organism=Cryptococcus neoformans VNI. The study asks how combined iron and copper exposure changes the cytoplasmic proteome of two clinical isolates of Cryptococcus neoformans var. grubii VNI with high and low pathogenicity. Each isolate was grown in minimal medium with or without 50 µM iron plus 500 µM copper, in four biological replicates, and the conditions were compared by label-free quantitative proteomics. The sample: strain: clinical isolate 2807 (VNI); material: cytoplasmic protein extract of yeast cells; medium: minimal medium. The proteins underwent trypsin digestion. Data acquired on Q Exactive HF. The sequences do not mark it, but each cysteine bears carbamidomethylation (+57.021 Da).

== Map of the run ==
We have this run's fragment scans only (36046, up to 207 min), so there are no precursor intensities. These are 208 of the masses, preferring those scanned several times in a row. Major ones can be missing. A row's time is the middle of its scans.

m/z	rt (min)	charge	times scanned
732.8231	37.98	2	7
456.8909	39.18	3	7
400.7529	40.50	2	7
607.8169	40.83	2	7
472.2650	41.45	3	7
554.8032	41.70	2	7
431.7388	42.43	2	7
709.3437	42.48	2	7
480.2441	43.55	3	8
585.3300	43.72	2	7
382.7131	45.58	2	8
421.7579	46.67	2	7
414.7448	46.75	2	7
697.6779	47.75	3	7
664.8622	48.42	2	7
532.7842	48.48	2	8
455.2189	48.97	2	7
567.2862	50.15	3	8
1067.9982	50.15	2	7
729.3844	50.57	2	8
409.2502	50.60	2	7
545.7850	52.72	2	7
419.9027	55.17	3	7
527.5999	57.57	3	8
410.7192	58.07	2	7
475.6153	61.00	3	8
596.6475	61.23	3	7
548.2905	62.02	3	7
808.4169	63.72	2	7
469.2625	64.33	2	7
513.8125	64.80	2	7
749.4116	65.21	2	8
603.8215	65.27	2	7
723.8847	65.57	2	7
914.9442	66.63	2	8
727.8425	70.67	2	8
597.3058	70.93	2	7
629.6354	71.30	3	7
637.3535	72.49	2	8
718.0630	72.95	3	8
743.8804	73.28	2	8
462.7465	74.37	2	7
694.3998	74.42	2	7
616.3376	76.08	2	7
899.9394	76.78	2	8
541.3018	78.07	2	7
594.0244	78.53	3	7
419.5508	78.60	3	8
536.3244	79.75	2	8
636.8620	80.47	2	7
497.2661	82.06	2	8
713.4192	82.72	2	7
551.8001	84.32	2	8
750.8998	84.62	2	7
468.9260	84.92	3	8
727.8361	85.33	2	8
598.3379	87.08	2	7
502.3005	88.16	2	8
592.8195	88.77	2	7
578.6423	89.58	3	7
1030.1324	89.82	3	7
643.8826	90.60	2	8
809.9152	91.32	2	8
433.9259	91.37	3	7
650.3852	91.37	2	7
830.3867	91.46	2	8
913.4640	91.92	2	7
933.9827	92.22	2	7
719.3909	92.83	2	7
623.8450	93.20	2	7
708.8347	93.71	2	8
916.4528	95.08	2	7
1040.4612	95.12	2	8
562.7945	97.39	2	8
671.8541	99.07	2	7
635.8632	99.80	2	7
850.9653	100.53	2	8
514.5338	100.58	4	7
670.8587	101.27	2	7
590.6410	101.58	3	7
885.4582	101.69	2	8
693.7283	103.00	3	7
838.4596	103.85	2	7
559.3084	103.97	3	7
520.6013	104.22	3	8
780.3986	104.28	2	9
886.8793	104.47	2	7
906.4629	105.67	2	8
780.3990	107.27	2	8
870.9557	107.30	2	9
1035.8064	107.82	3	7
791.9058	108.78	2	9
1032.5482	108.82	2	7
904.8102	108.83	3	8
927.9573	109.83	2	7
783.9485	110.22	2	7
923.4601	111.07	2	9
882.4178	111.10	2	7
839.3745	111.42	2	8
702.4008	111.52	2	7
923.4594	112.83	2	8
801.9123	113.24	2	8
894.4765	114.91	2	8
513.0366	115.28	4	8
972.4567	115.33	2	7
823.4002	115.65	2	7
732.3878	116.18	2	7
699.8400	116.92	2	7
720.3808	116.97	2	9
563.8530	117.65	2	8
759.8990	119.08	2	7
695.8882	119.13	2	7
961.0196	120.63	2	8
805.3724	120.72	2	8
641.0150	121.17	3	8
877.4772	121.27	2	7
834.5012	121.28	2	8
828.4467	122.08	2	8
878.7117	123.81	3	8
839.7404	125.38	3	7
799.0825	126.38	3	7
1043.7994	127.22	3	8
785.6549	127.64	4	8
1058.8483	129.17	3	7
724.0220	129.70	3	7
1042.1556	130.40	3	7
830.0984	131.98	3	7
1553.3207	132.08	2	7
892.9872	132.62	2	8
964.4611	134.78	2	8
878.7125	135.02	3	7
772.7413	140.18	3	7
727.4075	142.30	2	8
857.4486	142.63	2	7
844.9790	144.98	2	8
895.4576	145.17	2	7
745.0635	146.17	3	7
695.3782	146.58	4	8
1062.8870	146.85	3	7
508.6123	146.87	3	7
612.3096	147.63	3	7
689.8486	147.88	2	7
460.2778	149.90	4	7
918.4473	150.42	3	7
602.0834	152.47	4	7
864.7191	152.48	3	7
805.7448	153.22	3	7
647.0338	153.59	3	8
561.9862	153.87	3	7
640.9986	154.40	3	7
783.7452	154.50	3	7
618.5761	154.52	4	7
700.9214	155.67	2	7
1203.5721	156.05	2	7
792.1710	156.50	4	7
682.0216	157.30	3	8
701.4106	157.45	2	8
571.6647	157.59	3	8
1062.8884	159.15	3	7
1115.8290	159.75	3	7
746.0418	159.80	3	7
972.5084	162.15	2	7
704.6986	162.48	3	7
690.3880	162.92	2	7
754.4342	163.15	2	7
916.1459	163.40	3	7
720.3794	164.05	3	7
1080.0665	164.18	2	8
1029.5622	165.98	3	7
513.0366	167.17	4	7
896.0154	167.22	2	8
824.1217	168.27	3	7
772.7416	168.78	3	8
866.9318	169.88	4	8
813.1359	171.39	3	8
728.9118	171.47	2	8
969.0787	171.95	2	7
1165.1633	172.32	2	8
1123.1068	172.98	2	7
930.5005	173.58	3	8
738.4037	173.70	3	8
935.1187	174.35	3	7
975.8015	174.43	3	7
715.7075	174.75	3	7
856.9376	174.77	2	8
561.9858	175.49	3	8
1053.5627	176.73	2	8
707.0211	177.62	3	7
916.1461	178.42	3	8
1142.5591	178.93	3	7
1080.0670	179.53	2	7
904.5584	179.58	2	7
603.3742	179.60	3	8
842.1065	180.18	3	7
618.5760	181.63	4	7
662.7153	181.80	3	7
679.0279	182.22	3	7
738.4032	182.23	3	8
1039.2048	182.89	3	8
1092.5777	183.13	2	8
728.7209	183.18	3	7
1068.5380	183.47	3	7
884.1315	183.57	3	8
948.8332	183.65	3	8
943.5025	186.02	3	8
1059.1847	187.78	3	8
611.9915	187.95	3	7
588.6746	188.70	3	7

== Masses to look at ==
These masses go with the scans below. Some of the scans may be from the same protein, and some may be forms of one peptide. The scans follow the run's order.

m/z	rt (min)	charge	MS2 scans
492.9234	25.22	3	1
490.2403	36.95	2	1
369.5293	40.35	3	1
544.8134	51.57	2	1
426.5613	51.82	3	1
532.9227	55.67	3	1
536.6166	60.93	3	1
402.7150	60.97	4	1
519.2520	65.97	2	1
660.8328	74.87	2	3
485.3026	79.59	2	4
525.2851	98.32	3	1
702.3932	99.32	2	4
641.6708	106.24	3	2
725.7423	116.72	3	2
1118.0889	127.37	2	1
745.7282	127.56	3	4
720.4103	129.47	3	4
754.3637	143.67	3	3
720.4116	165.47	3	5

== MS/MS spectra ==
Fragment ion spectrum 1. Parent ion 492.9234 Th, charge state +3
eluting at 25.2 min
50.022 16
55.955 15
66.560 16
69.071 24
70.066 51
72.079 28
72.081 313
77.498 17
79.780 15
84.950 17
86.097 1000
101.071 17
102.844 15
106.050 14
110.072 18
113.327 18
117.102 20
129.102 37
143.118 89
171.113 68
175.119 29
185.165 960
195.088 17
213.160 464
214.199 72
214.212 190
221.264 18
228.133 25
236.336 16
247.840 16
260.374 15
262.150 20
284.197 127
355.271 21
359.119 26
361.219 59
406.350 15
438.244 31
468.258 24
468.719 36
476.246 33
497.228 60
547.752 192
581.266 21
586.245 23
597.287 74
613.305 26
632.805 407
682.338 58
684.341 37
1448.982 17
Best match: IVAVTGHDAHDVSR
Est. probability: 0.99
From: Alanine--tRNA ligase (ALA1, J9VWG2)
Labelled peaks: y1 +R 175.119, y2 +S 262.150, y3 +V 361.219, y4 +D 476.246, y5 +H 613.305, y6 +A 684.341, y8(2+) +HD 468.719, y9(2+) +G 497.228, y10(2+) +T 547.752, y11(2+) +V 597.287, y12(2+) +A 632.805, y13(2+) +V 682.338, b2 +IV 213.160, b3 +A 284.197, a2 185.165, int(VA-28) 143.118, int(VA) 171.113, int(GH) 195.088, immonium V 72.081, immonium L/I 86.097, immonium H 110.072

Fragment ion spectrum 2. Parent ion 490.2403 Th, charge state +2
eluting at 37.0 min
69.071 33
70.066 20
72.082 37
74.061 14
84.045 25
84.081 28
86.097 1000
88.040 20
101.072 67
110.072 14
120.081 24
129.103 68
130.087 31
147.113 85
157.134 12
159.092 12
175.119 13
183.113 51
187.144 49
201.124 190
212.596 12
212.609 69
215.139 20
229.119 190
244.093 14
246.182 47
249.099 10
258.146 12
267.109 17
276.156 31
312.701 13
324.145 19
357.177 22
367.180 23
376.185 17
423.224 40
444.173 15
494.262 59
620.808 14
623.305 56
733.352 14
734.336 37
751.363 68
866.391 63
Best match: IDQEAFEK
Est. probability: 0.99
From: Alanine--tRNA ligase (ALA1, J9VWG2)
Labelled peaks: y1 +K 147.113, y2 +E 276.156, y3 +F 423.224, y4 +A 494.262, y5 +E 623.305, y6 +Q 751.363, y6(2+) 376.185, y7 +D 866.391, b2 +ID 229.119, b3 +Q 357.177, y1-18 129.103, y1-17 130.087, y2-18 258.146, y6-18 733.352, y6-17 734.336, y6-18(2+) 367.180, a2 201.124, int(DQ) 244.093, int(DQEA) 444.173, immonium E-18 84.045, immonium K-17 84.081, immonium L/I 86.097, immonium D 88.040, immonium Q 101.072, immonium F 120.081

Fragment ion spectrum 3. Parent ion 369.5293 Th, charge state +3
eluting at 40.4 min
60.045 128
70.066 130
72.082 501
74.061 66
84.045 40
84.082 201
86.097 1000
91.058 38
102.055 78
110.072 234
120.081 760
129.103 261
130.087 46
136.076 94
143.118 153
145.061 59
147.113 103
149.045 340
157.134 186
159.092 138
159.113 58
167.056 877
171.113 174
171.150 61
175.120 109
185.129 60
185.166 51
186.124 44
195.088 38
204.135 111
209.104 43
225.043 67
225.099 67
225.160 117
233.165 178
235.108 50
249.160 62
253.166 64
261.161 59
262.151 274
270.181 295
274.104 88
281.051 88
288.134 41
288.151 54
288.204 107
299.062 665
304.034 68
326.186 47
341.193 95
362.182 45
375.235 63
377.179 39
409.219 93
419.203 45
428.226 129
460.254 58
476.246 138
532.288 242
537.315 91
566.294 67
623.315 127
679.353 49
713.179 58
Best match: LRFDFSHGK
Est. probability: 0.99
From: Alanine--tRNA ligase (ALA1, J9VWG2)
Labelled peaks: y1 +K 147.113, y1(2+) 74.061, y2 +G 204.135, y3 +H 341.193, y4 +S 428.226, y5(2+) +F 288.151, y7(2+) +FD 419.203, b4 532.288, b5 +F 679.353, y1-18 129.103, y1-17 130.087, y2-18 186.124, b2-17 253.166, immonium S 60.045, immonium K-17 84.082, immonium L/I 86.097, immonium H 110.072, immonium F 120.081

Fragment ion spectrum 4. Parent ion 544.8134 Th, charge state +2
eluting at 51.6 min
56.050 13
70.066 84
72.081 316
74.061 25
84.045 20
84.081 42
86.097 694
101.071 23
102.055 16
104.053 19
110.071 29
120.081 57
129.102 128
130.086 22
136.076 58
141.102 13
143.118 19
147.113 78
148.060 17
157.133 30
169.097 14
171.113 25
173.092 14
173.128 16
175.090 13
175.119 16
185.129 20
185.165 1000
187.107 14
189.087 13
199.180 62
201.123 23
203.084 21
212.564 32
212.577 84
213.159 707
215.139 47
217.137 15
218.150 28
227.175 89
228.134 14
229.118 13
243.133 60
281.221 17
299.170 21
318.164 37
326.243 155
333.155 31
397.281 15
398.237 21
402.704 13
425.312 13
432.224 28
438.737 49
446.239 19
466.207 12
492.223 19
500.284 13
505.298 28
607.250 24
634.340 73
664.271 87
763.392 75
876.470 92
Best match: VIIEESSIAK
Est. probability: 0.99
From: Alanine--tRNA ligase (ALA1, J9VWG2)
Labelled peaks: y1 +K 147.113, y2 +A 218.150, y5 +SSI 505.298, y6 +E 634.340, y8 +IE 876.470, y8(2+) 438.737, b2 +VI 213.159, b3 +I 326.243, y1-18 129.102, y1-17 130.086, y2-17 201.123, a2 185.165, int(IA-28) 157.133, int(IA) 185.129, int(II-28) 199.180, int(IE-28) 215.139, int(II) 227.175, int(IE) 243.133, immonium V 72.081, immonium E-18 84.045, immonium K-17 84.081, immonium L/I 86.097, immonium E 102.055

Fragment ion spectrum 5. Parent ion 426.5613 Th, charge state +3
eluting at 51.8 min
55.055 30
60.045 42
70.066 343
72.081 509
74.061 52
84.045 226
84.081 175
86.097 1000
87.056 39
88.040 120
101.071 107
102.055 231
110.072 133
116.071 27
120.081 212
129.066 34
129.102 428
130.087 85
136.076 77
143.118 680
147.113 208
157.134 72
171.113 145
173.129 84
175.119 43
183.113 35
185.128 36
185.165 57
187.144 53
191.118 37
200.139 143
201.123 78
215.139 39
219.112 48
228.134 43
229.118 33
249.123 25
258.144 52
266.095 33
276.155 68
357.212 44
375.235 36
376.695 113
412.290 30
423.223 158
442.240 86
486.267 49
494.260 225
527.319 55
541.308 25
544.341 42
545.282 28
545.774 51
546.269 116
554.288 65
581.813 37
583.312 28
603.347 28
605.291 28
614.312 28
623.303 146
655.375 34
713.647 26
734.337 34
Compared with scan 2, this peptide measures about 298.20 Da heavier. Shared peaks include that scan's y1, y2, y3, y4 and y5. Shifted by that mass: that scan's b2 to 527.319 (b5 here), b3 to 655.375 (b6 here).
Best match: GLKIDQEAFEK
Est. probability: 0.99
From: Alanine--tRNA ligase (ALA1, J9VWG2)
Labelled peaks: y1 +K 147.113, y1(2+) 74.061, y2 +E 276.155, y3 +F 423.223, y4 +A 494.260, y5 +E 623.303, y9(2+) 554.288, b2 +GL 171.113, b4 +KI 412.290, b5 +D 527.319, b6 +Q 655.375, y1-18 129.102, y1-17 130.087, y2-18 258.144, y5-18 605.291, y6-17 734.337, y9-18(2+) 545.282, y9-17(2+) 545.774, a2 143.118, int(AF-28) 191.118, int(ID-28) 201.123, int(AF) 219.112, int(ID) 229.118, int(KID) 357.212, immonium E-18 84.045, immonium K-17 84.081, immonium L/I 86.097, immonium D 88.040, immonium Q 101.071, immonium E 102.055, immonium F 120.081

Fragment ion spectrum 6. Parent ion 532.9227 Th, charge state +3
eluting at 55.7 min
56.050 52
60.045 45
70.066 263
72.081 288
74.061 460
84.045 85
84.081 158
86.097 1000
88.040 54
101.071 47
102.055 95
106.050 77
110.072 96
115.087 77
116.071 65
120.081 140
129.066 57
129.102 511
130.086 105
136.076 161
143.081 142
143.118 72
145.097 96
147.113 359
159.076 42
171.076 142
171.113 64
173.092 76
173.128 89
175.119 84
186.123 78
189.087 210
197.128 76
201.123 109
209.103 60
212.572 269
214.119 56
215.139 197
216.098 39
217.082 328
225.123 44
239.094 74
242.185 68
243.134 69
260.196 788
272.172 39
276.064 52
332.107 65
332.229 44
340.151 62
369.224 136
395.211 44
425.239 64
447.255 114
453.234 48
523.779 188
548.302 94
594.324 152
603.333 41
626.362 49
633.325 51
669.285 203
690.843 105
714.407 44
Best match: TDDSFKYHLDDIK
Est. probability: 0.90
From: Alanine--tRNA ligase (ALA1, J9VWG2)
Labelled peaks: y1 +K 147.113, y1(2+) 74.061, y2 +I 260.196, y5 +LDD 603.333, y10(2+) 633.325, y11(2+) +D 690.843, b2 +TD 217.082, b3 +D 332.107, b11(2+) 669.285, y1-18 129.102, y1-17 130.086, y2-18 242.185, a2 189.087, immonium S 60.045, immonium K-17 84.081, immonium L/I 86.097, immonium D 88.040, immonium H 110.072, immonium F 120.081, immonium Y 136.076

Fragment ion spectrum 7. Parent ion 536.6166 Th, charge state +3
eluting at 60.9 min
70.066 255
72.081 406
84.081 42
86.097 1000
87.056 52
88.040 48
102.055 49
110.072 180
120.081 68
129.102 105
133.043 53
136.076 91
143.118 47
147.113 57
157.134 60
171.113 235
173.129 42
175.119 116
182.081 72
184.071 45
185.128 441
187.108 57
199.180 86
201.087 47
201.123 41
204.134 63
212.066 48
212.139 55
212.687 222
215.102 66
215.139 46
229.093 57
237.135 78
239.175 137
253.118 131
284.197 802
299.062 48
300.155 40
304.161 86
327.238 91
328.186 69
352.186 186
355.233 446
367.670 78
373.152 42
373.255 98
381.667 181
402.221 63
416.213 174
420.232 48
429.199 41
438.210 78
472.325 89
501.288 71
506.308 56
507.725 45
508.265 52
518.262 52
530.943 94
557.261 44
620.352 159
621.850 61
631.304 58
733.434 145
Best match: NNHTGTHILNFALR
Est. probability: 0.99
From: Alanine--tRNA ligase (ALA1, J9VWG2)
Labelled peaks: y1 +R 175.119, y4 +FAL 506.308, y5 +N 620.352, y6 +L 733.434, y11(2+) 621.850, b2 +NN 229.093, b7(2+) 381.667, b8(2+) +I 438.210, b2-17 212.066, b7-17(2+) 373.152, a1 87.056, p-17(3+) 530.943, immonium L/I 86.097, immonium H 110.072, immonium F 120.081

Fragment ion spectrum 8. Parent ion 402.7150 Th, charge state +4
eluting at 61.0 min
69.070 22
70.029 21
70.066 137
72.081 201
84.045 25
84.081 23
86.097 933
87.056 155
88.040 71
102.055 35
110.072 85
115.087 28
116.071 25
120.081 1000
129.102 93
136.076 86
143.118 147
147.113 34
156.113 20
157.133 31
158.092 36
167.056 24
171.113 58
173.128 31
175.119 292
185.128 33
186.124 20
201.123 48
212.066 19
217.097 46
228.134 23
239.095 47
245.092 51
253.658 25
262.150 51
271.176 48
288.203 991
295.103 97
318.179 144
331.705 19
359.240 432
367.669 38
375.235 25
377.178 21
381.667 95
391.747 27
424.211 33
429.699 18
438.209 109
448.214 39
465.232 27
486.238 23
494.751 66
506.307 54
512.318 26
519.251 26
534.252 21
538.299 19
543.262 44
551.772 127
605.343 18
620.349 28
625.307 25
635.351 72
The same neutral mass as scan 7, in a different charge state and at about the same time. Shared peaks include that scan's b7(2+), b8(2+), y1, y4 and y5.
Best match: NNHTGTHILNFALR
Est. probability: 0.99
From: Alanine--tRNA ligase (ALA1, J9VWG2)
Labelled peaks: y1 +R 175.119, y2 +L 288.203, y3 +A 359.240, y4 +F 506.307, y4(2+) 253.658, y5 +N 620.349, b7(2+) 381.667, b8(2+) +I 438.209, b9(2+) +L 494.751, b10(2+) +N 551.772, b11(2+) +F 625.307, y1-17 158.092, y2-17 271.176, b2-17 212.066, b8-17(2+) 429.699, b9-17(2+) 486.238, b10-17(2+) 543.262, a1 87.056, int(AL-28) 157.133, int(AL) 185.128, int(LN) 228.134, immonium L/I 86.097, immonium H 110.072, immonium F 120.081

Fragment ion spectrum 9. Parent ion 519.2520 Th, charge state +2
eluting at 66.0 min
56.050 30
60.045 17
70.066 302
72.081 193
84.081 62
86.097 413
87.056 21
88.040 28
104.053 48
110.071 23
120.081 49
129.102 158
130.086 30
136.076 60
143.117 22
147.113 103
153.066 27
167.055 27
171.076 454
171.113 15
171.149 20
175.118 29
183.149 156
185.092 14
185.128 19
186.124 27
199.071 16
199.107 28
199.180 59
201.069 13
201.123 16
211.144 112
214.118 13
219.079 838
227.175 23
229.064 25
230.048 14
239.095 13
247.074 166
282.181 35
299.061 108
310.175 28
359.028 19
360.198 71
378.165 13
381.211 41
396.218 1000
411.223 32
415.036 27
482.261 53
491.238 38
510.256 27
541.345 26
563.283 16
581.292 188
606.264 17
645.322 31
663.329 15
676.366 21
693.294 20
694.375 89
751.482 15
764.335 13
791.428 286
Best match: DMPLAEAYK
Est. probability: 0.99
From: Alanine--tRNA ligase (ALA1, J9VWG2)
Labelled peaks: y1 +K 147.113, y2 +Y 310.175, y3 +A 381.211, y4 +E 510.256, y5 +A 581.292, y6 +L 694.375, y7 +P 791.428, y7(2+) 396.218, b2 +DM 247.074, y1-18 129.102, y1-17 130.086, y5-18 563.283, y6-18 676.366, b2-18 229.064, a1 88.040, a2 219.079, int(PL-28) 183.149, int(LA) 185.128, int(PL) 211.144, int(PLA) 282.181, int(PLAE) 411.223, int(PLAEA) 482.261, int(PLAEAY) 645.322, immonium P 70.066, immonium K-17 84.081, immonium L/I 86.097, immonium M 104.053, immonium Y 136.076

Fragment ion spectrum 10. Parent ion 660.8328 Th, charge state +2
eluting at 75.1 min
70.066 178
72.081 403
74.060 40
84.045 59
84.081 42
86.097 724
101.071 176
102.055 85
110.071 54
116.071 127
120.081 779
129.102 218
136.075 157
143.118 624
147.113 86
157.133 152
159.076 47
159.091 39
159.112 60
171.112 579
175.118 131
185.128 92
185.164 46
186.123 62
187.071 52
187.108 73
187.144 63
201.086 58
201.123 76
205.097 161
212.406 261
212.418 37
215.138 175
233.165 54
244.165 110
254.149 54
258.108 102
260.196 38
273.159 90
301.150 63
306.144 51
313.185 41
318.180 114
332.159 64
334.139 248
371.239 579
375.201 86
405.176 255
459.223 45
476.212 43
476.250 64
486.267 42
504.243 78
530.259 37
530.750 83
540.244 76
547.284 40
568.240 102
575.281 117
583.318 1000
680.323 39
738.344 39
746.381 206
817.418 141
Best match: AVFGEAYPDPVR
Est. probability: 0.99
From: Alanine--tRNA ligase (ALA1, J9VWG2)
Labelled peaks: y1 +R 175.118, y3 +PV 371.239, y4 +D 486.267, y5 +P 583.318, y6 +Y 746.381, y7 +A 817.418, b2 +AV 171.112, b3 +F 318.180, b4 +G 375.201, b5 +E 504.243, b6 +A 575.281, b7 +Y 738.344, a2 143.118, a5 476.250, a6 547.284, int(GE-28) 159.076, int(GE) 187.071, int(EA) 201.086, int(FG) 205.097, int(GEA) 258.108, int(AYP) 332.159, int(FGE) 334.139, int(FGEA) 405.176, immonium P 70.066, immonium V 72.081, immonium E-18 84.045, immonium E 102.055, immonium F 120.081, immonium Y 136.075

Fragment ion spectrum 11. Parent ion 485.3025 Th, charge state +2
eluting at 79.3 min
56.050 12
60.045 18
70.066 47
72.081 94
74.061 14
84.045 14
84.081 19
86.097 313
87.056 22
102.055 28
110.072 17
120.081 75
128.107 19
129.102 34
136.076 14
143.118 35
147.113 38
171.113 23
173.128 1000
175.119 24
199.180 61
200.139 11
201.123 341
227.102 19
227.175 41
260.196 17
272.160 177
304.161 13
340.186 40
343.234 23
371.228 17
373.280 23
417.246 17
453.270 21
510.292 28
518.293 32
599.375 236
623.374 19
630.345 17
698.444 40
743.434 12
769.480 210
Best match: SIAVPELIK
Est. probability: 0.99
From: Alanine--tRNA ligase (ALA1, J9VWG2)
Labelled peaks: y1 +K 147.113, y2 +I 260.196, y3 +L 373.280, y5 +PE 599.375, y6 +V 698.444, y7 +A 769.480, b2 +SI 201.123, b3 +A 272.160, b4 +V 371.228, y1-18 129.102, a1 60.045, a2 173.128, a4 343.234, int(AV-28) 143.118, int(AV) 171.113, int(LI-28) 199.180, int(PE) 227.102, int(LI) 227.175, int(PEL) 340.186, int(PELI) 453.270, immonium P 70.066, immonium V 72.081, immonium E-18 84.045, immonium K-17 84.081, immonium L/I 86.097, immonium E 102.055

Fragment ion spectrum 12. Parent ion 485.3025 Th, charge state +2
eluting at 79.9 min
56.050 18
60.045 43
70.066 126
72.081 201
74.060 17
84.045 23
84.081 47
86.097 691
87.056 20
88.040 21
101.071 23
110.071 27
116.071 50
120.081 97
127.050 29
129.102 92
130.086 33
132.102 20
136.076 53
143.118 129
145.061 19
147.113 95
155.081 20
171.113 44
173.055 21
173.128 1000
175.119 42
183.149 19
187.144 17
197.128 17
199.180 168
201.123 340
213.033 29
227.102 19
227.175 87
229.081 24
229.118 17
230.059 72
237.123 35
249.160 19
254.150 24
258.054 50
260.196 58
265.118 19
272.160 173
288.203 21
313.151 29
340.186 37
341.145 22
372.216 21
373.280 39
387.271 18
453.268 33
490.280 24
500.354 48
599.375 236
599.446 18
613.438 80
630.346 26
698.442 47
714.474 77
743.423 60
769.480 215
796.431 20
The same precursor as scan 11. Shared peaks include scan 11's b2, b3, y1, y2, y3, y5, y6 and y7.
Best match: SIAVPELIK
Est. probability: 0.99
From: Alanine--tRNA ligase (ALA1, J9VWG2)
Labelled peaks: y1 +K 147.113, y2 +I 260.196, y3 +L 373.280, y5 +PE 599.375, y6 +V 698.442, y7 +A 769.480, b2 +SI 201.123, b3 +A 272.160, y1-18 129.102, y1-17 130.086, b3-18 254.150, a1 60.045, a2 173.128, int(AV-28) 143.118, int(AV) 171.113, int(VP) 197.128, int(LI-28) 199.180, int(PE) 227.102, int(LI) 227.175, int(PEL) 340.186, int(PELI) 453.268, immonium P 70.066, immonium V 72.081, immonium E-18 84.045, immonium K-17 84.081, immonium L/I 86.097

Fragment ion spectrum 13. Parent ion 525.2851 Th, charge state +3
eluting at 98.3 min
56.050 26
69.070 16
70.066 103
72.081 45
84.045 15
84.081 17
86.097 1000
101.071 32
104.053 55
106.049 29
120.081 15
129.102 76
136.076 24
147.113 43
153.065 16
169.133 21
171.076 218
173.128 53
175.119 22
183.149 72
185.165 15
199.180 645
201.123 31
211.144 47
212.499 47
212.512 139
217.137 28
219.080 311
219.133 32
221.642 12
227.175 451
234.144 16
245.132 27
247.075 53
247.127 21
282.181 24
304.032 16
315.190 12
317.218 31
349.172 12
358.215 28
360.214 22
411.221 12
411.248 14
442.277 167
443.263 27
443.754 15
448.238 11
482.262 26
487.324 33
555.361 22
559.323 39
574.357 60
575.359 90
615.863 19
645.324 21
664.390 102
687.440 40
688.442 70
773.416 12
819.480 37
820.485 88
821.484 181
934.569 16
Best match: DMPLAEAYKIPGLR
Est. probability: 0.90
From: Alanine--tRNA ligase (ALA1, J9VWG2)
Labelled peaks: y1 +R 175.119, y4 +PGL 442.277, y4(2+) 221.642, y5 +I 555.361, y10(2+) 559.323, y11(2+) +L 615.863, y12(2+) +P 664.390, y12(3+) 443.263, b2 +DM 247.075, a2 219.080, int(PLA) 282.181, int(PLAE) 411.221, int(PLAEA) 482.262, int(PLAEAY) 645.324, immonium P 70.066, immonium E-18 84.045, immonium K-17 84.081, immonium L/I 86.097, immonium M 104.053, immonium Y 136.076

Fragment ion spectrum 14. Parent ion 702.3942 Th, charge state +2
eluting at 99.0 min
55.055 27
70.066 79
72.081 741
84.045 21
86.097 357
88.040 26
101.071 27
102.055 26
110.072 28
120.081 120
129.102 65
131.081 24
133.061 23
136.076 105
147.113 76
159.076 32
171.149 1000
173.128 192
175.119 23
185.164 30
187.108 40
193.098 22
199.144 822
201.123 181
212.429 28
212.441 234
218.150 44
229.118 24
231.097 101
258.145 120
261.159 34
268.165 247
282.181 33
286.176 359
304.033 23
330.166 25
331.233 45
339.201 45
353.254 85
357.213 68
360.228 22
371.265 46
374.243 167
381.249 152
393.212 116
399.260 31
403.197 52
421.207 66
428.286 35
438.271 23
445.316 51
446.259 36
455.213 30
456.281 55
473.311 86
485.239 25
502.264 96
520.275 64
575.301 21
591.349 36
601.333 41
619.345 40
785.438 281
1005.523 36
Best match: VVSLGYPLEDIAK
Est. probability: 0.99
From: Alanine--tRNA ligase (ALA1, J9VWG2)
Labelled peaks: y1 +K 147.113, y2 +A 218.150, y3 +I 331.233, y4 +D 446.259, y5 +E 575.301, y7 +PL 785.438, y9 +GY 1005.523, b2 +VV 199.144, b3 +S 286.176, b4 +L 399.260, b5 +G 456.281, b6 +Y 619.345, y1-18 129.102, y2-17 201.123, b3-18 268.165, b4-18 381.249, b5-18 438.271, b6-18 601.333, a2 171.149, a4 371.265, a5 428.286, a6 591.349, int(VS) 187.108, int(DI) 229.118, int(SLG) 258.145, int(VSLG) 357.213, int(SLGY) 421.207, int(PLED) 455.213, immonium P 70.066, immonium V 72.081, immonium E-18 84.045, immonium L/I 86.097, immonium D 88.040, immonium E 102.055, immonium Y 136.076

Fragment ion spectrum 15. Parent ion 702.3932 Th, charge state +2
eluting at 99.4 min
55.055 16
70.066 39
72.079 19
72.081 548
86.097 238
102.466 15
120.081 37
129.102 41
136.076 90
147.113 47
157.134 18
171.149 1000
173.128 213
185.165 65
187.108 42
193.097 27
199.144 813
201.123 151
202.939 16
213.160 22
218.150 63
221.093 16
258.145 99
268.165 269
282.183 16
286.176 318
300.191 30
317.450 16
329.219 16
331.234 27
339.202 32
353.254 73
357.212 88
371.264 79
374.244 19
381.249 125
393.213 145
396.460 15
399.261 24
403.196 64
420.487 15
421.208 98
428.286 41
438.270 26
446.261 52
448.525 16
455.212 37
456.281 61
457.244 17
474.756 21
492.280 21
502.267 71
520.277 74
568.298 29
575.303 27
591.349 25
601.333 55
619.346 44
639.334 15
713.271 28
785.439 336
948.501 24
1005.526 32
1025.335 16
Same precursor as scan 14 and at about the same time. Recurring here: that scan's b6, y1, y2, y3, y4, y5, y7 and y9.
Best match: VVSLGYPLEDIAK
Est. probability: 0.99
From: Alanine--tRNA ligase (ALA1, J9VWG2)
Labelled peaks: y1 +K 147.113, y2 +A 218.150, y3 +I 331.234, y4 +D 446.261, y5 +E 575.303, y7 +PL 785.439, y8 +Y 948.501, y8(2+) 474.756, y9 +G 1005.526, b2 +VV 199.144, b3 +S 286.176, b4 +L 399.261, b5 +G 456.281, b6 +Y 619.346, y1-18 129.102, y2-17 201.123, b3-18 268.165, b4-18 381.249, b5-18 438.270, b6-18 601.333, a2 171.149, a4 371.264, a5 428.286, a6 591.349, int(VS) 187.108, int(GY-28) 193.097, int(GY) 221.093, int(SLG) 258.145, int(VSL-18) 282.183, int(VSL) 300.191, int(VSLG) 357.212, int(SLGY) 421.208, int(PLED) 455.212, int(PLEDI) 568.298, int(PLEDIA) 639.334, immonium P 70.066, immonium V 72.081, immonium L/I 86.097, immonium Y 136.076

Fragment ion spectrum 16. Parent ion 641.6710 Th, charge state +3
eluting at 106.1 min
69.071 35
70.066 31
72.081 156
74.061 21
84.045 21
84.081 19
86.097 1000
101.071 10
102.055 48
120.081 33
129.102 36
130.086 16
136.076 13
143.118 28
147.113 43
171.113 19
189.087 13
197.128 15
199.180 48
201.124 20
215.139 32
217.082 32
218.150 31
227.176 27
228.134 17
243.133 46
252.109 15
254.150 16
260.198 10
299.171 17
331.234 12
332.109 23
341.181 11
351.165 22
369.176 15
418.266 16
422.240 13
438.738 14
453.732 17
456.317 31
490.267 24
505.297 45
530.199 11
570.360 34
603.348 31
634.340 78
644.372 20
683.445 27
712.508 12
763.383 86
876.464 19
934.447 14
Against scan 4, this peptide measures about 834.38 Da heavier. Recurring here: that scan's y1, y2, y5, y6, y8 and y8(2+).
Best match: TDDIKDFVIIEESSIAK
Est. probability: 0.99
From: Alanine--tRNA ligase (ALA1, J9VWG2)
Labelled peaks: y1 +K 147.113, y1(2+) 74.061, y2 +A 218.150, y3 +I 331.234, y4 +S 418.266, y5 +S 505.297, y6 +E 634.340, y7 +E 763.383, y8 +I 876.464, y8(2+) 438.738, b2 +TD 217.082, b3 +D 332.109, b8 934.447, y1-18 129.102, y1-17 130.086, y2-17 201.124, a2 189.087, int(II-28) 199.180, int(IE-28) 215.139, int(II) 227.176, int(IE) 243.133, int(KDFV) 490.267, immonium V 72.081, immonium E-18 84.045, immonium K-17 84.081, immonium L/I 86.097, immonium E 102.055, immonium F 120.081

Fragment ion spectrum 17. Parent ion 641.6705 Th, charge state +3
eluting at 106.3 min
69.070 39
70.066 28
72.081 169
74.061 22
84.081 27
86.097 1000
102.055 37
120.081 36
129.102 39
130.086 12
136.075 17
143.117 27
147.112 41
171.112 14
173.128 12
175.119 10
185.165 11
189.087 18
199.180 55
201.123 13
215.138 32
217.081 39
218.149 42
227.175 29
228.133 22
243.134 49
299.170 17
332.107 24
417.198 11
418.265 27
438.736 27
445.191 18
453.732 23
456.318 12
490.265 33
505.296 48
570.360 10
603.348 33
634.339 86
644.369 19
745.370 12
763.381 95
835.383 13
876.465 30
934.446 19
Same precursor as scan 16 and at about the same time. Shared peaks include that scan's y1(2+), y2, y4, y5, y6, y7, y8 and y8(2+).
Best match: TDDIKDFVIIEESSIAK
Est. probability: 0.99
From: Alanine--tRNA ligase (ALA1, J9VWG2)
Labelled peaks: y1 +K 147.112, y1(2+) 74.061, y2 +A 218.149, y4 +SI 418.265, y5 +S 505.296, y6 +E 634.339, y7 +E 763.381, y8 +I 876.465, y8(2+) 438.736, b2 +TD 217.081, b3 +D 332.107, b4 +I 445.191, b7 +KDF 835.383, b8 +V 934.446, y1-18 129.102, y1-17 130.086, y2-17 201.123, y7-18 745.370, a2 189.087, a4 417.198, int(II-28) 199.180, int(IE-28) 215.138, int(II) 227.175, int(IE) 243.134, int(KDFV) 490.265, immonium V 72.081, immonium K-17 84.081, immonium L/I 86.097, immonium E 102.055, immonium F 120.081

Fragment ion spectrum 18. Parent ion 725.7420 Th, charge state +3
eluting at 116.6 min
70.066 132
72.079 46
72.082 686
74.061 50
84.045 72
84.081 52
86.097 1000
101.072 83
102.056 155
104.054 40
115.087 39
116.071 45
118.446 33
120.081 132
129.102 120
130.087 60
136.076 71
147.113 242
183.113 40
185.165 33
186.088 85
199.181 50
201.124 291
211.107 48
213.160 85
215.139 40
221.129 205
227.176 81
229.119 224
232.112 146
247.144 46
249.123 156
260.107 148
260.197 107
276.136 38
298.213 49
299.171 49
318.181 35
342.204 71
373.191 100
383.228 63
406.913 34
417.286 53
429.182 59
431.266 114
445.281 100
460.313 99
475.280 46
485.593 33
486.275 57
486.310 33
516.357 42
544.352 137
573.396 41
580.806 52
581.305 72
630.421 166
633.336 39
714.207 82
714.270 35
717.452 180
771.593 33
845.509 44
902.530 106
Best match: EVAM(+15.99)KPFLVELGQSGISLIK
Est. probability: 0.99
From: Alanine--tRNA ligase (ALA1, J9VWG2)
Labelled peaks: y1 +K 147.113, y1(2+) 74.061, y2 +I 260.197, y4 +SL 460.313, y5 +I 573.396, y6 +G 630.421, y7 +S 717.452, y8 +Q 845.509, y9 +G 902.530, b2 +EV 229.119, b10(2+) 580.806, y1-18 129.102, y1-17 130.087, b2-18 211.107, b4-18 429.182, a1 102.056, a2 201.124, int(LV-28) 185.165, int(GQ) 186.088, int(LI-28) 199.181, int(LV) 213.160, int(LI) 227.176, int(M(+15.99)K) 276.136, int(LGQ) 299.171, int(LVE) 342.204, int(M(+15.99)KP) 373.191, int(KPFL) 486.310, immonium P 70.066, immonium V 72.082, immonium E-18 84.045, immonium K-17 84.081, immonium L/I 86.097, immonium Q 101.072, immonium M 104.054, immonium F 120.081, b10(2+) 13C 581.305

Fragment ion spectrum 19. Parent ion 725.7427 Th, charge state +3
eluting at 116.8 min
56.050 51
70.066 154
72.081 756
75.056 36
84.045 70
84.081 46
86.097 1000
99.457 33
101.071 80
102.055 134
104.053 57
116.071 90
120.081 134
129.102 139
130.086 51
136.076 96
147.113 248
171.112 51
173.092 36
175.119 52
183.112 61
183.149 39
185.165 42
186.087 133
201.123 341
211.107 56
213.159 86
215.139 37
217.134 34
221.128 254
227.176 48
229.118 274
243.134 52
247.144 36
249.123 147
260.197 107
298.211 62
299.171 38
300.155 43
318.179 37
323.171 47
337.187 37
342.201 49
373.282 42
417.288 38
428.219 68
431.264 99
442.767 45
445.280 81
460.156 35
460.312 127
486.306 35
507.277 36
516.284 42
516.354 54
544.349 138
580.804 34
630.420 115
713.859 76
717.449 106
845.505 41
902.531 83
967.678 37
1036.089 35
Same precursor as scan 18 and at about the same time. Shared peaks include that scan's b10(2+), y1, y2, y4, y6, y7, y8 and y9.
Best match: EVAM(+15.99)KPFLVELGQSGISLIK
Est. probability: 0.99
From: Alanine--tRNA ligase (ALA1, J9VWG2)
Labelled peaks: y1 +K 147.113, y2 +I 260.197, y3 +L 373.282, y4 +S 460.312, y6 +GI 630.420, y7 +S 717.449, y8 +Q 845.505, y9 +G 902.531, b2 +EV 229.118, b3 +A 300.155, b9(2+) 516.284, b10(2+) +E 580.804, y1-18 129.102, y1-17 130.086, y9-18(2+) 442.767, b2-18 211.107, b9-18(2+) 507.277, a1 102.055, a2 201.123, int(VA) 171.112, int(LV-28) 185.165, int(GQ) 186.087, int(LV) 213.159, int(EL-28) 215.139, int(LI) 227.176, int(EL) 243.134, int(LGQ) 299.171, int(LVE) 342.201, int(KPFL) 486.306, immonium P 70.066, immonium V 72.081, immonium E-18 84.045, immonium K-17 84.081, immonium L/I 86.097, immonium Q 101.071, immonium M 104.053, immonium F 120.081

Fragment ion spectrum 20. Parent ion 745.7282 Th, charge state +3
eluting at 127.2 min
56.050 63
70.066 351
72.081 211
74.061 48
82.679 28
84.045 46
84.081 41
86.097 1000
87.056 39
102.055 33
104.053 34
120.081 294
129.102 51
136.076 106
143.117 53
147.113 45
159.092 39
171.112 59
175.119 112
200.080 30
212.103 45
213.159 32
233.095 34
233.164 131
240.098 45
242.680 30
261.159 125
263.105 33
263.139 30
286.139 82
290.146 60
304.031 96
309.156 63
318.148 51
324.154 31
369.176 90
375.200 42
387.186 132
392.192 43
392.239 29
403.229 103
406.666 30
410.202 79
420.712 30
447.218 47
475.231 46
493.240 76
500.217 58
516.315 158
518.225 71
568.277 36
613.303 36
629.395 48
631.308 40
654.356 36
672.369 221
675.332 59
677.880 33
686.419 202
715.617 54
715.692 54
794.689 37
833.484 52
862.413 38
Best match: FLNSTSELPPNTTFGILLDR
Est. probability: 0.99
From: Alanine--tRNA ligase (ALA1, J9VWG2)
Labelled peaks: y1 +R 175.119, y2 +D 290.146, y3 +L 403.229, y4 +L 516.315, y5 +I 629.395, y6 +G 686.419, y7 +F 833.484, y12(2+) 672.369, b2 +FL 261.159, b3 +N 375.200, a2 233.164, int(GI-28) 143.117, int(GI) 171.112, int(PN) 212.103, int(PPN) 309.156, int(PPNT) 410.202, immonium P 70.066, immonium T 74.061, immonium E-18 84.045, immonium L/I 86.097, immonium N 87.056, immonium E 102.055, immonium F 120.081

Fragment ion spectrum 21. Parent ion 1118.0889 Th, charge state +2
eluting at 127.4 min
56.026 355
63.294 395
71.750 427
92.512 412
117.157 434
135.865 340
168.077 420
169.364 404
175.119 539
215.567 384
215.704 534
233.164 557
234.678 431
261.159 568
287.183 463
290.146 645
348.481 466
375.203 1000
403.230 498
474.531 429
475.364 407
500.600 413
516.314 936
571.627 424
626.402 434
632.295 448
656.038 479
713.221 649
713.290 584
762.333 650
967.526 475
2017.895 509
Same neutral mass as scan 20, at another charge and at about the same time. The peaks in common include scan 20's b2, b3, y1, y2, y3 and y4.
Best match: FLNSTSELPPNTTFGILLDR
Est. probability: 0.90
From: Alanine--tRNA ligase (ALA1, J9VWG2)
Labelled peaks: y1 +R 175.119, y2 +D 290.146, y3 +L 403.230, y4 +L 516.314, b2 +FL 261.159, b3 +N 375.203, b7-17 762.333, a2 233.164

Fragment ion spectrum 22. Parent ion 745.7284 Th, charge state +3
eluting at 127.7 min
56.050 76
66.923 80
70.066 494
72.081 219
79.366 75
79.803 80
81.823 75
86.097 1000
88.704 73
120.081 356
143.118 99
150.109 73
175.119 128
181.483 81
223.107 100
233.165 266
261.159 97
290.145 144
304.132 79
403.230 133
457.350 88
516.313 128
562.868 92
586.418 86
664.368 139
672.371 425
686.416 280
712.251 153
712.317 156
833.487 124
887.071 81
Same neutral mass as scan 21, in a different charge state and at about the same time. Recurring here: that scan's b2, y1, y2, y3 and y4.
Best match: FLNSTSELPPNTTFGILLDR
Est. probability: 0.90
From: Alanine--tRNA ligase (ALA1, J9VWG2)
Labelled peaks: y1 +R 175.119, y2 +D 290.145, y3 +L 403.230, y4 +L 516.313, y6 +GI 686.416, y7 +F 833.487, y12(2+) 672.371, b2 +FL 261.159, a2 233.165, immonium P 70.066, immonium L/I 86.097, immonium F 120.081

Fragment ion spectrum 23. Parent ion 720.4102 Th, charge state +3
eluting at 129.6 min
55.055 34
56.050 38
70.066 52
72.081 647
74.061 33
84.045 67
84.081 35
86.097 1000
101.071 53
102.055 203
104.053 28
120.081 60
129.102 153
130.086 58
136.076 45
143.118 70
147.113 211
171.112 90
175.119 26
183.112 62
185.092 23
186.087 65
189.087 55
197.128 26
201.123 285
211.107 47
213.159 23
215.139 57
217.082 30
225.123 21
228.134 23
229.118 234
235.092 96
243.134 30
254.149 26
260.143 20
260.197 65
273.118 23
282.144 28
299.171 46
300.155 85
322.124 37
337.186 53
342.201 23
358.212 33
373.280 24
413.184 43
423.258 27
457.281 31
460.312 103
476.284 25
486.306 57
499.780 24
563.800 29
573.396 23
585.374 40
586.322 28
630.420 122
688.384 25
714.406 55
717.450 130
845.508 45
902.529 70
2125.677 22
Relative to scan 18, this peptide measures about 16.00 Da lighter. Recurring here: scan 18's y1(2+), y2, y4, y5, y6, y7, y8 and y9.
Best match: EVAMKPFLVELGQSGISLIK
Est. probability: 0.99
From: Alanine--tRNA ligase (ALA1, J9VWG2)
Labelled peaks: y1 +K 147.113, y1(2+) 74.061, y2 +I 260.197, y3 +L 373.280, y4 +S 460.312, y5 +I 573.396, y6 +G 630.420, y7 +S 717.450, y8 +Q 845.508, y8(2+) 423.258, y9 +G 902.529, b2 +EV 229.118, b3 +A 300.155, y1-18 129.102, y1-17 130.086, b2-18 211.107, b3-18 282.144, b4-18 413.184, b10-18(2+) 563.800, a1 102.055, a2 201.123, p-18(3+) 714.406, int(VA-28) 143.118, int(VA) 171.112, int(GQ) 186.087, int(LV) 213.159, int(EL-28) 215.139, int(EL-18) 225.123, int(EL) 243.134, int(MK) 260.143, int(GQS) 273.118, int(LGQ) 299.171, int(LVE) 342.201, int(PFL) 358.212, int(PFLV) 457.281, int(KPFL) 486.306, int(PFLVE) 586.322, immonium P 70.066, immonium V 72.081, immonium E-18 84.045, immonium K-17 84.081, immonium L/I 86.097, immonium Q 101.071, immonium M 104.053, immonium F 120.081

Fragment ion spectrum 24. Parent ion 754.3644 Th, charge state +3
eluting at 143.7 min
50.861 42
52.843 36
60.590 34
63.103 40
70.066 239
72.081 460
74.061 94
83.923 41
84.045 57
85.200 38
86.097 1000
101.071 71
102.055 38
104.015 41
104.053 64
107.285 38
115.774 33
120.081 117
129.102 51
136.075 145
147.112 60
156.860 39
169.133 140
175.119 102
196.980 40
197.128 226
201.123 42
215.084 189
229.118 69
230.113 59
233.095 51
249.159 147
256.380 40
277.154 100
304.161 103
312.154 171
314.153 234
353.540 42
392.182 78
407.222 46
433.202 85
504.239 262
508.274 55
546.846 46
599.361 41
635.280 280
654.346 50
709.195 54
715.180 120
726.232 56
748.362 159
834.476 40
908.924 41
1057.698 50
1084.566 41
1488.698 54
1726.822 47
Best match: LYDTYGFPVDLTQIMAEER
Est. probability: 0.90
From: Alanine--tRNA ligase (ALA1, J9VWG2)
Labelled peaks: y1 +R 175.119, y2 +E 304.161, y3 +E 433.202, y4 +A 504.239, y5 +M 635.280, y6 +I 748.362, b2 +LY 277.154, b3 +D 392.182, a2 249.159, int(PV-28) 169.133, int(PV) 197.128, int(DL-28) 201.123, int(DL) 229.118, int(TQ) 230.113, int(PVD) 312.154, int(PVDLTQ) 654.346, immonium P 70.066, immonium V 72.081, immonium T 74.061, immonium E-18 84.045, immonium L/I 86.097, immonium Q 101.071, immonium E 102.055, immonium M 104.053, immonium F 120.081, immonium Y 136.075

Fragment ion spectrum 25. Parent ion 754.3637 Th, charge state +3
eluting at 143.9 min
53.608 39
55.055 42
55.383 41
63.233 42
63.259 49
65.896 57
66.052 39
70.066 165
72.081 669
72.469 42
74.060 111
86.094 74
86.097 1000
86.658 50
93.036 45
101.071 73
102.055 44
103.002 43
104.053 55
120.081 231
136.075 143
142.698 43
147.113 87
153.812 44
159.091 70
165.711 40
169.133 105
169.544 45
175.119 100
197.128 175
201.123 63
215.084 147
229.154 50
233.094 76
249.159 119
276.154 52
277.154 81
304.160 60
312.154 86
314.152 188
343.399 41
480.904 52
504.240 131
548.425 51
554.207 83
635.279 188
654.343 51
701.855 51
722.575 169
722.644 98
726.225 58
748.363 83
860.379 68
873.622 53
The same precursor as scan 24 and at about the same time. The peaks in common include scan 24's b2, y1, y2, y4, y5 and y6.
Best match: LYDTYGFPVDLTQIMAEER
Est. probability: 0.90
From: Alanine--tRNA ligase (ALA1, J9VWG2)
Labelled peaks: y1 +R 175.119, y2 +E 304.160, y4 +AE 504.240, y5 +M 635.279, y6 +I 748.363, b2 +LY 277.154, b7 860.379, a2 249.159, int(PV-28) 169.133, int(PV) 197.128, int(PVD) 312.154, int(PVDLTQ) 654.343, immonium P 70.066, immonium V 72.081, immonium T 74.060, immonium L/I 86.097, immonium Q 101.071, immonium E 102.055, immonium M 104.053, immonium F 120.081, immonium Y 136.075

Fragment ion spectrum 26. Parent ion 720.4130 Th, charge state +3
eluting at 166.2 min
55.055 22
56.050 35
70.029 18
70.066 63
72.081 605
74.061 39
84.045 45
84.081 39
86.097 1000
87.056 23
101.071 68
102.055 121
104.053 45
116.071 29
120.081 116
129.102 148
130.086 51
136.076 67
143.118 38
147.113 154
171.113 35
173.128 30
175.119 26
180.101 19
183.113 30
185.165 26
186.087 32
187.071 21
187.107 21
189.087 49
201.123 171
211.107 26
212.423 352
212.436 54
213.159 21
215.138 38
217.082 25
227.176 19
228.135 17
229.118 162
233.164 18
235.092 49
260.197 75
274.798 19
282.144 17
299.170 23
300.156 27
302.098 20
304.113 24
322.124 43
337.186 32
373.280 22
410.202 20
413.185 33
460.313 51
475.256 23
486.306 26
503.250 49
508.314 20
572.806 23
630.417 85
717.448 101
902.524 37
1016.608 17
The same precursor as scan 23, but 37 min later. Recurring here: scan 23's y1, y1(2+), y2, y3, y4, y6, y7 and y9.
Best match: EVAMKPFLVELGQSGISLIK
Est. probability: 0.99
From: Alanine--tRNA ligase (ALA1, J9VWG2)
Labelled peaks: y1 +K 147.113, y1(2+) 74.061, y2 +I 260.197, y3 +L 373.280, y4 +S 460.313, y6 +GI 630.417, y7 +S 717.448, y9 +GQ 902.524, y10(2+) +L 508.314, b2 +EV 229.118, b3 +A 300.156, b10(2+) 572.806, y1-18 129.102, y1-17 130.086, b2-18 211.107, b3-18 282.144, b4-18 413.185, a1 102.055, a2 201.123, int(VA-28) 143.118, int(VA) 171.113, int(LV-28) 185.165, int(GQ) 186.087, int(LV) 213.159, int(LI) 227.176, int(LGQ) 299.170, int(KPFL) 486.306, immonium P 70.066, immonium V 72.081, immonium E-18 84.045, immonium K-17 84.081, immonium L/I 86.097, immonium Q 101.071, immonium M 104.053, immonium F 120.081

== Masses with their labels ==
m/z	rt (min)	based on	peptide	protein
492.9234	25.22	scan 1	IVAVTGHDAHDVSR	ALA1
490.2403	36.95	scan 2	IDQEAFEK	ALA1
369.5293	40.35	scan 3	LRFDFSHGK	ALA1
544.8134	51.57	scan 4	VIIEESSIAK	ALA1
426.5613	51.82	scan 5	GLKIDQEAFEK	ALA1
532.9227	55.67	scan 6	TDDSFKYHLDDIK	ALA1
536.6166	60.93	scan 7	NNHTGTHILNFALR	ALA1
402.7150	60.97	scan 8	NNHTGTHILNFALR	ALA1
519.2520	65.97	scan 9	DMPLAEAYK	ALA1
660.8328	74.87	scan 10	AVFGEAYPDPVR	ALA1
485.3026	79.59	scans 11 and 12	SIAVPELIK	ALA1
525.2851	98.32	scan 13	DMPLAEAYKIPGLR	ALA1
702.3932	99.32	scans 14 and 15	VVSLGYPLEDIAK	ALA1
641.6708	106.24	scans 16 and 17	TDDIKDFVIIEESSIAK	ALA1
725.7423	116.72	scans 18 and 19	EVAM(+15.99)KPFLVELGQSGISLIK	ALA1
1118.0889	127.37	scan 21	FLNSTSELPPNTTFGILLDR	ALA1
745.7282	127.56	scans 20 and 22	FLNSTSELPPNTTFGILLDR	ALA1
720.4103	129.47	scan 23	EVAMKPFLVELGQSGISLIK	ALA1
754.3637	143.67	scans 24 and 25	LYDTYGFPVDLTQIMAEER	ALA1
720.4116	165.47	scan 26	EVAMKPFLVELGQSGISLIK	ALA1

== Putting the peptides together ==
- Scans 1, 2, 3, 4, 5, 6, 7, 8, 9, 10, 11, 12, 13, 14, 15, 16, 17, 18, 19, 20, 21, 22, 23, 24, 25 and 26: 16 peptides of Alanine--tRNA ligase (ALA1, J9VWG2). These scans cover residues 475-504, 544-556, 568-587, 655-668, 687-704, 723-761, 784-800, 805-818 and 839-858 of its 1012 residues.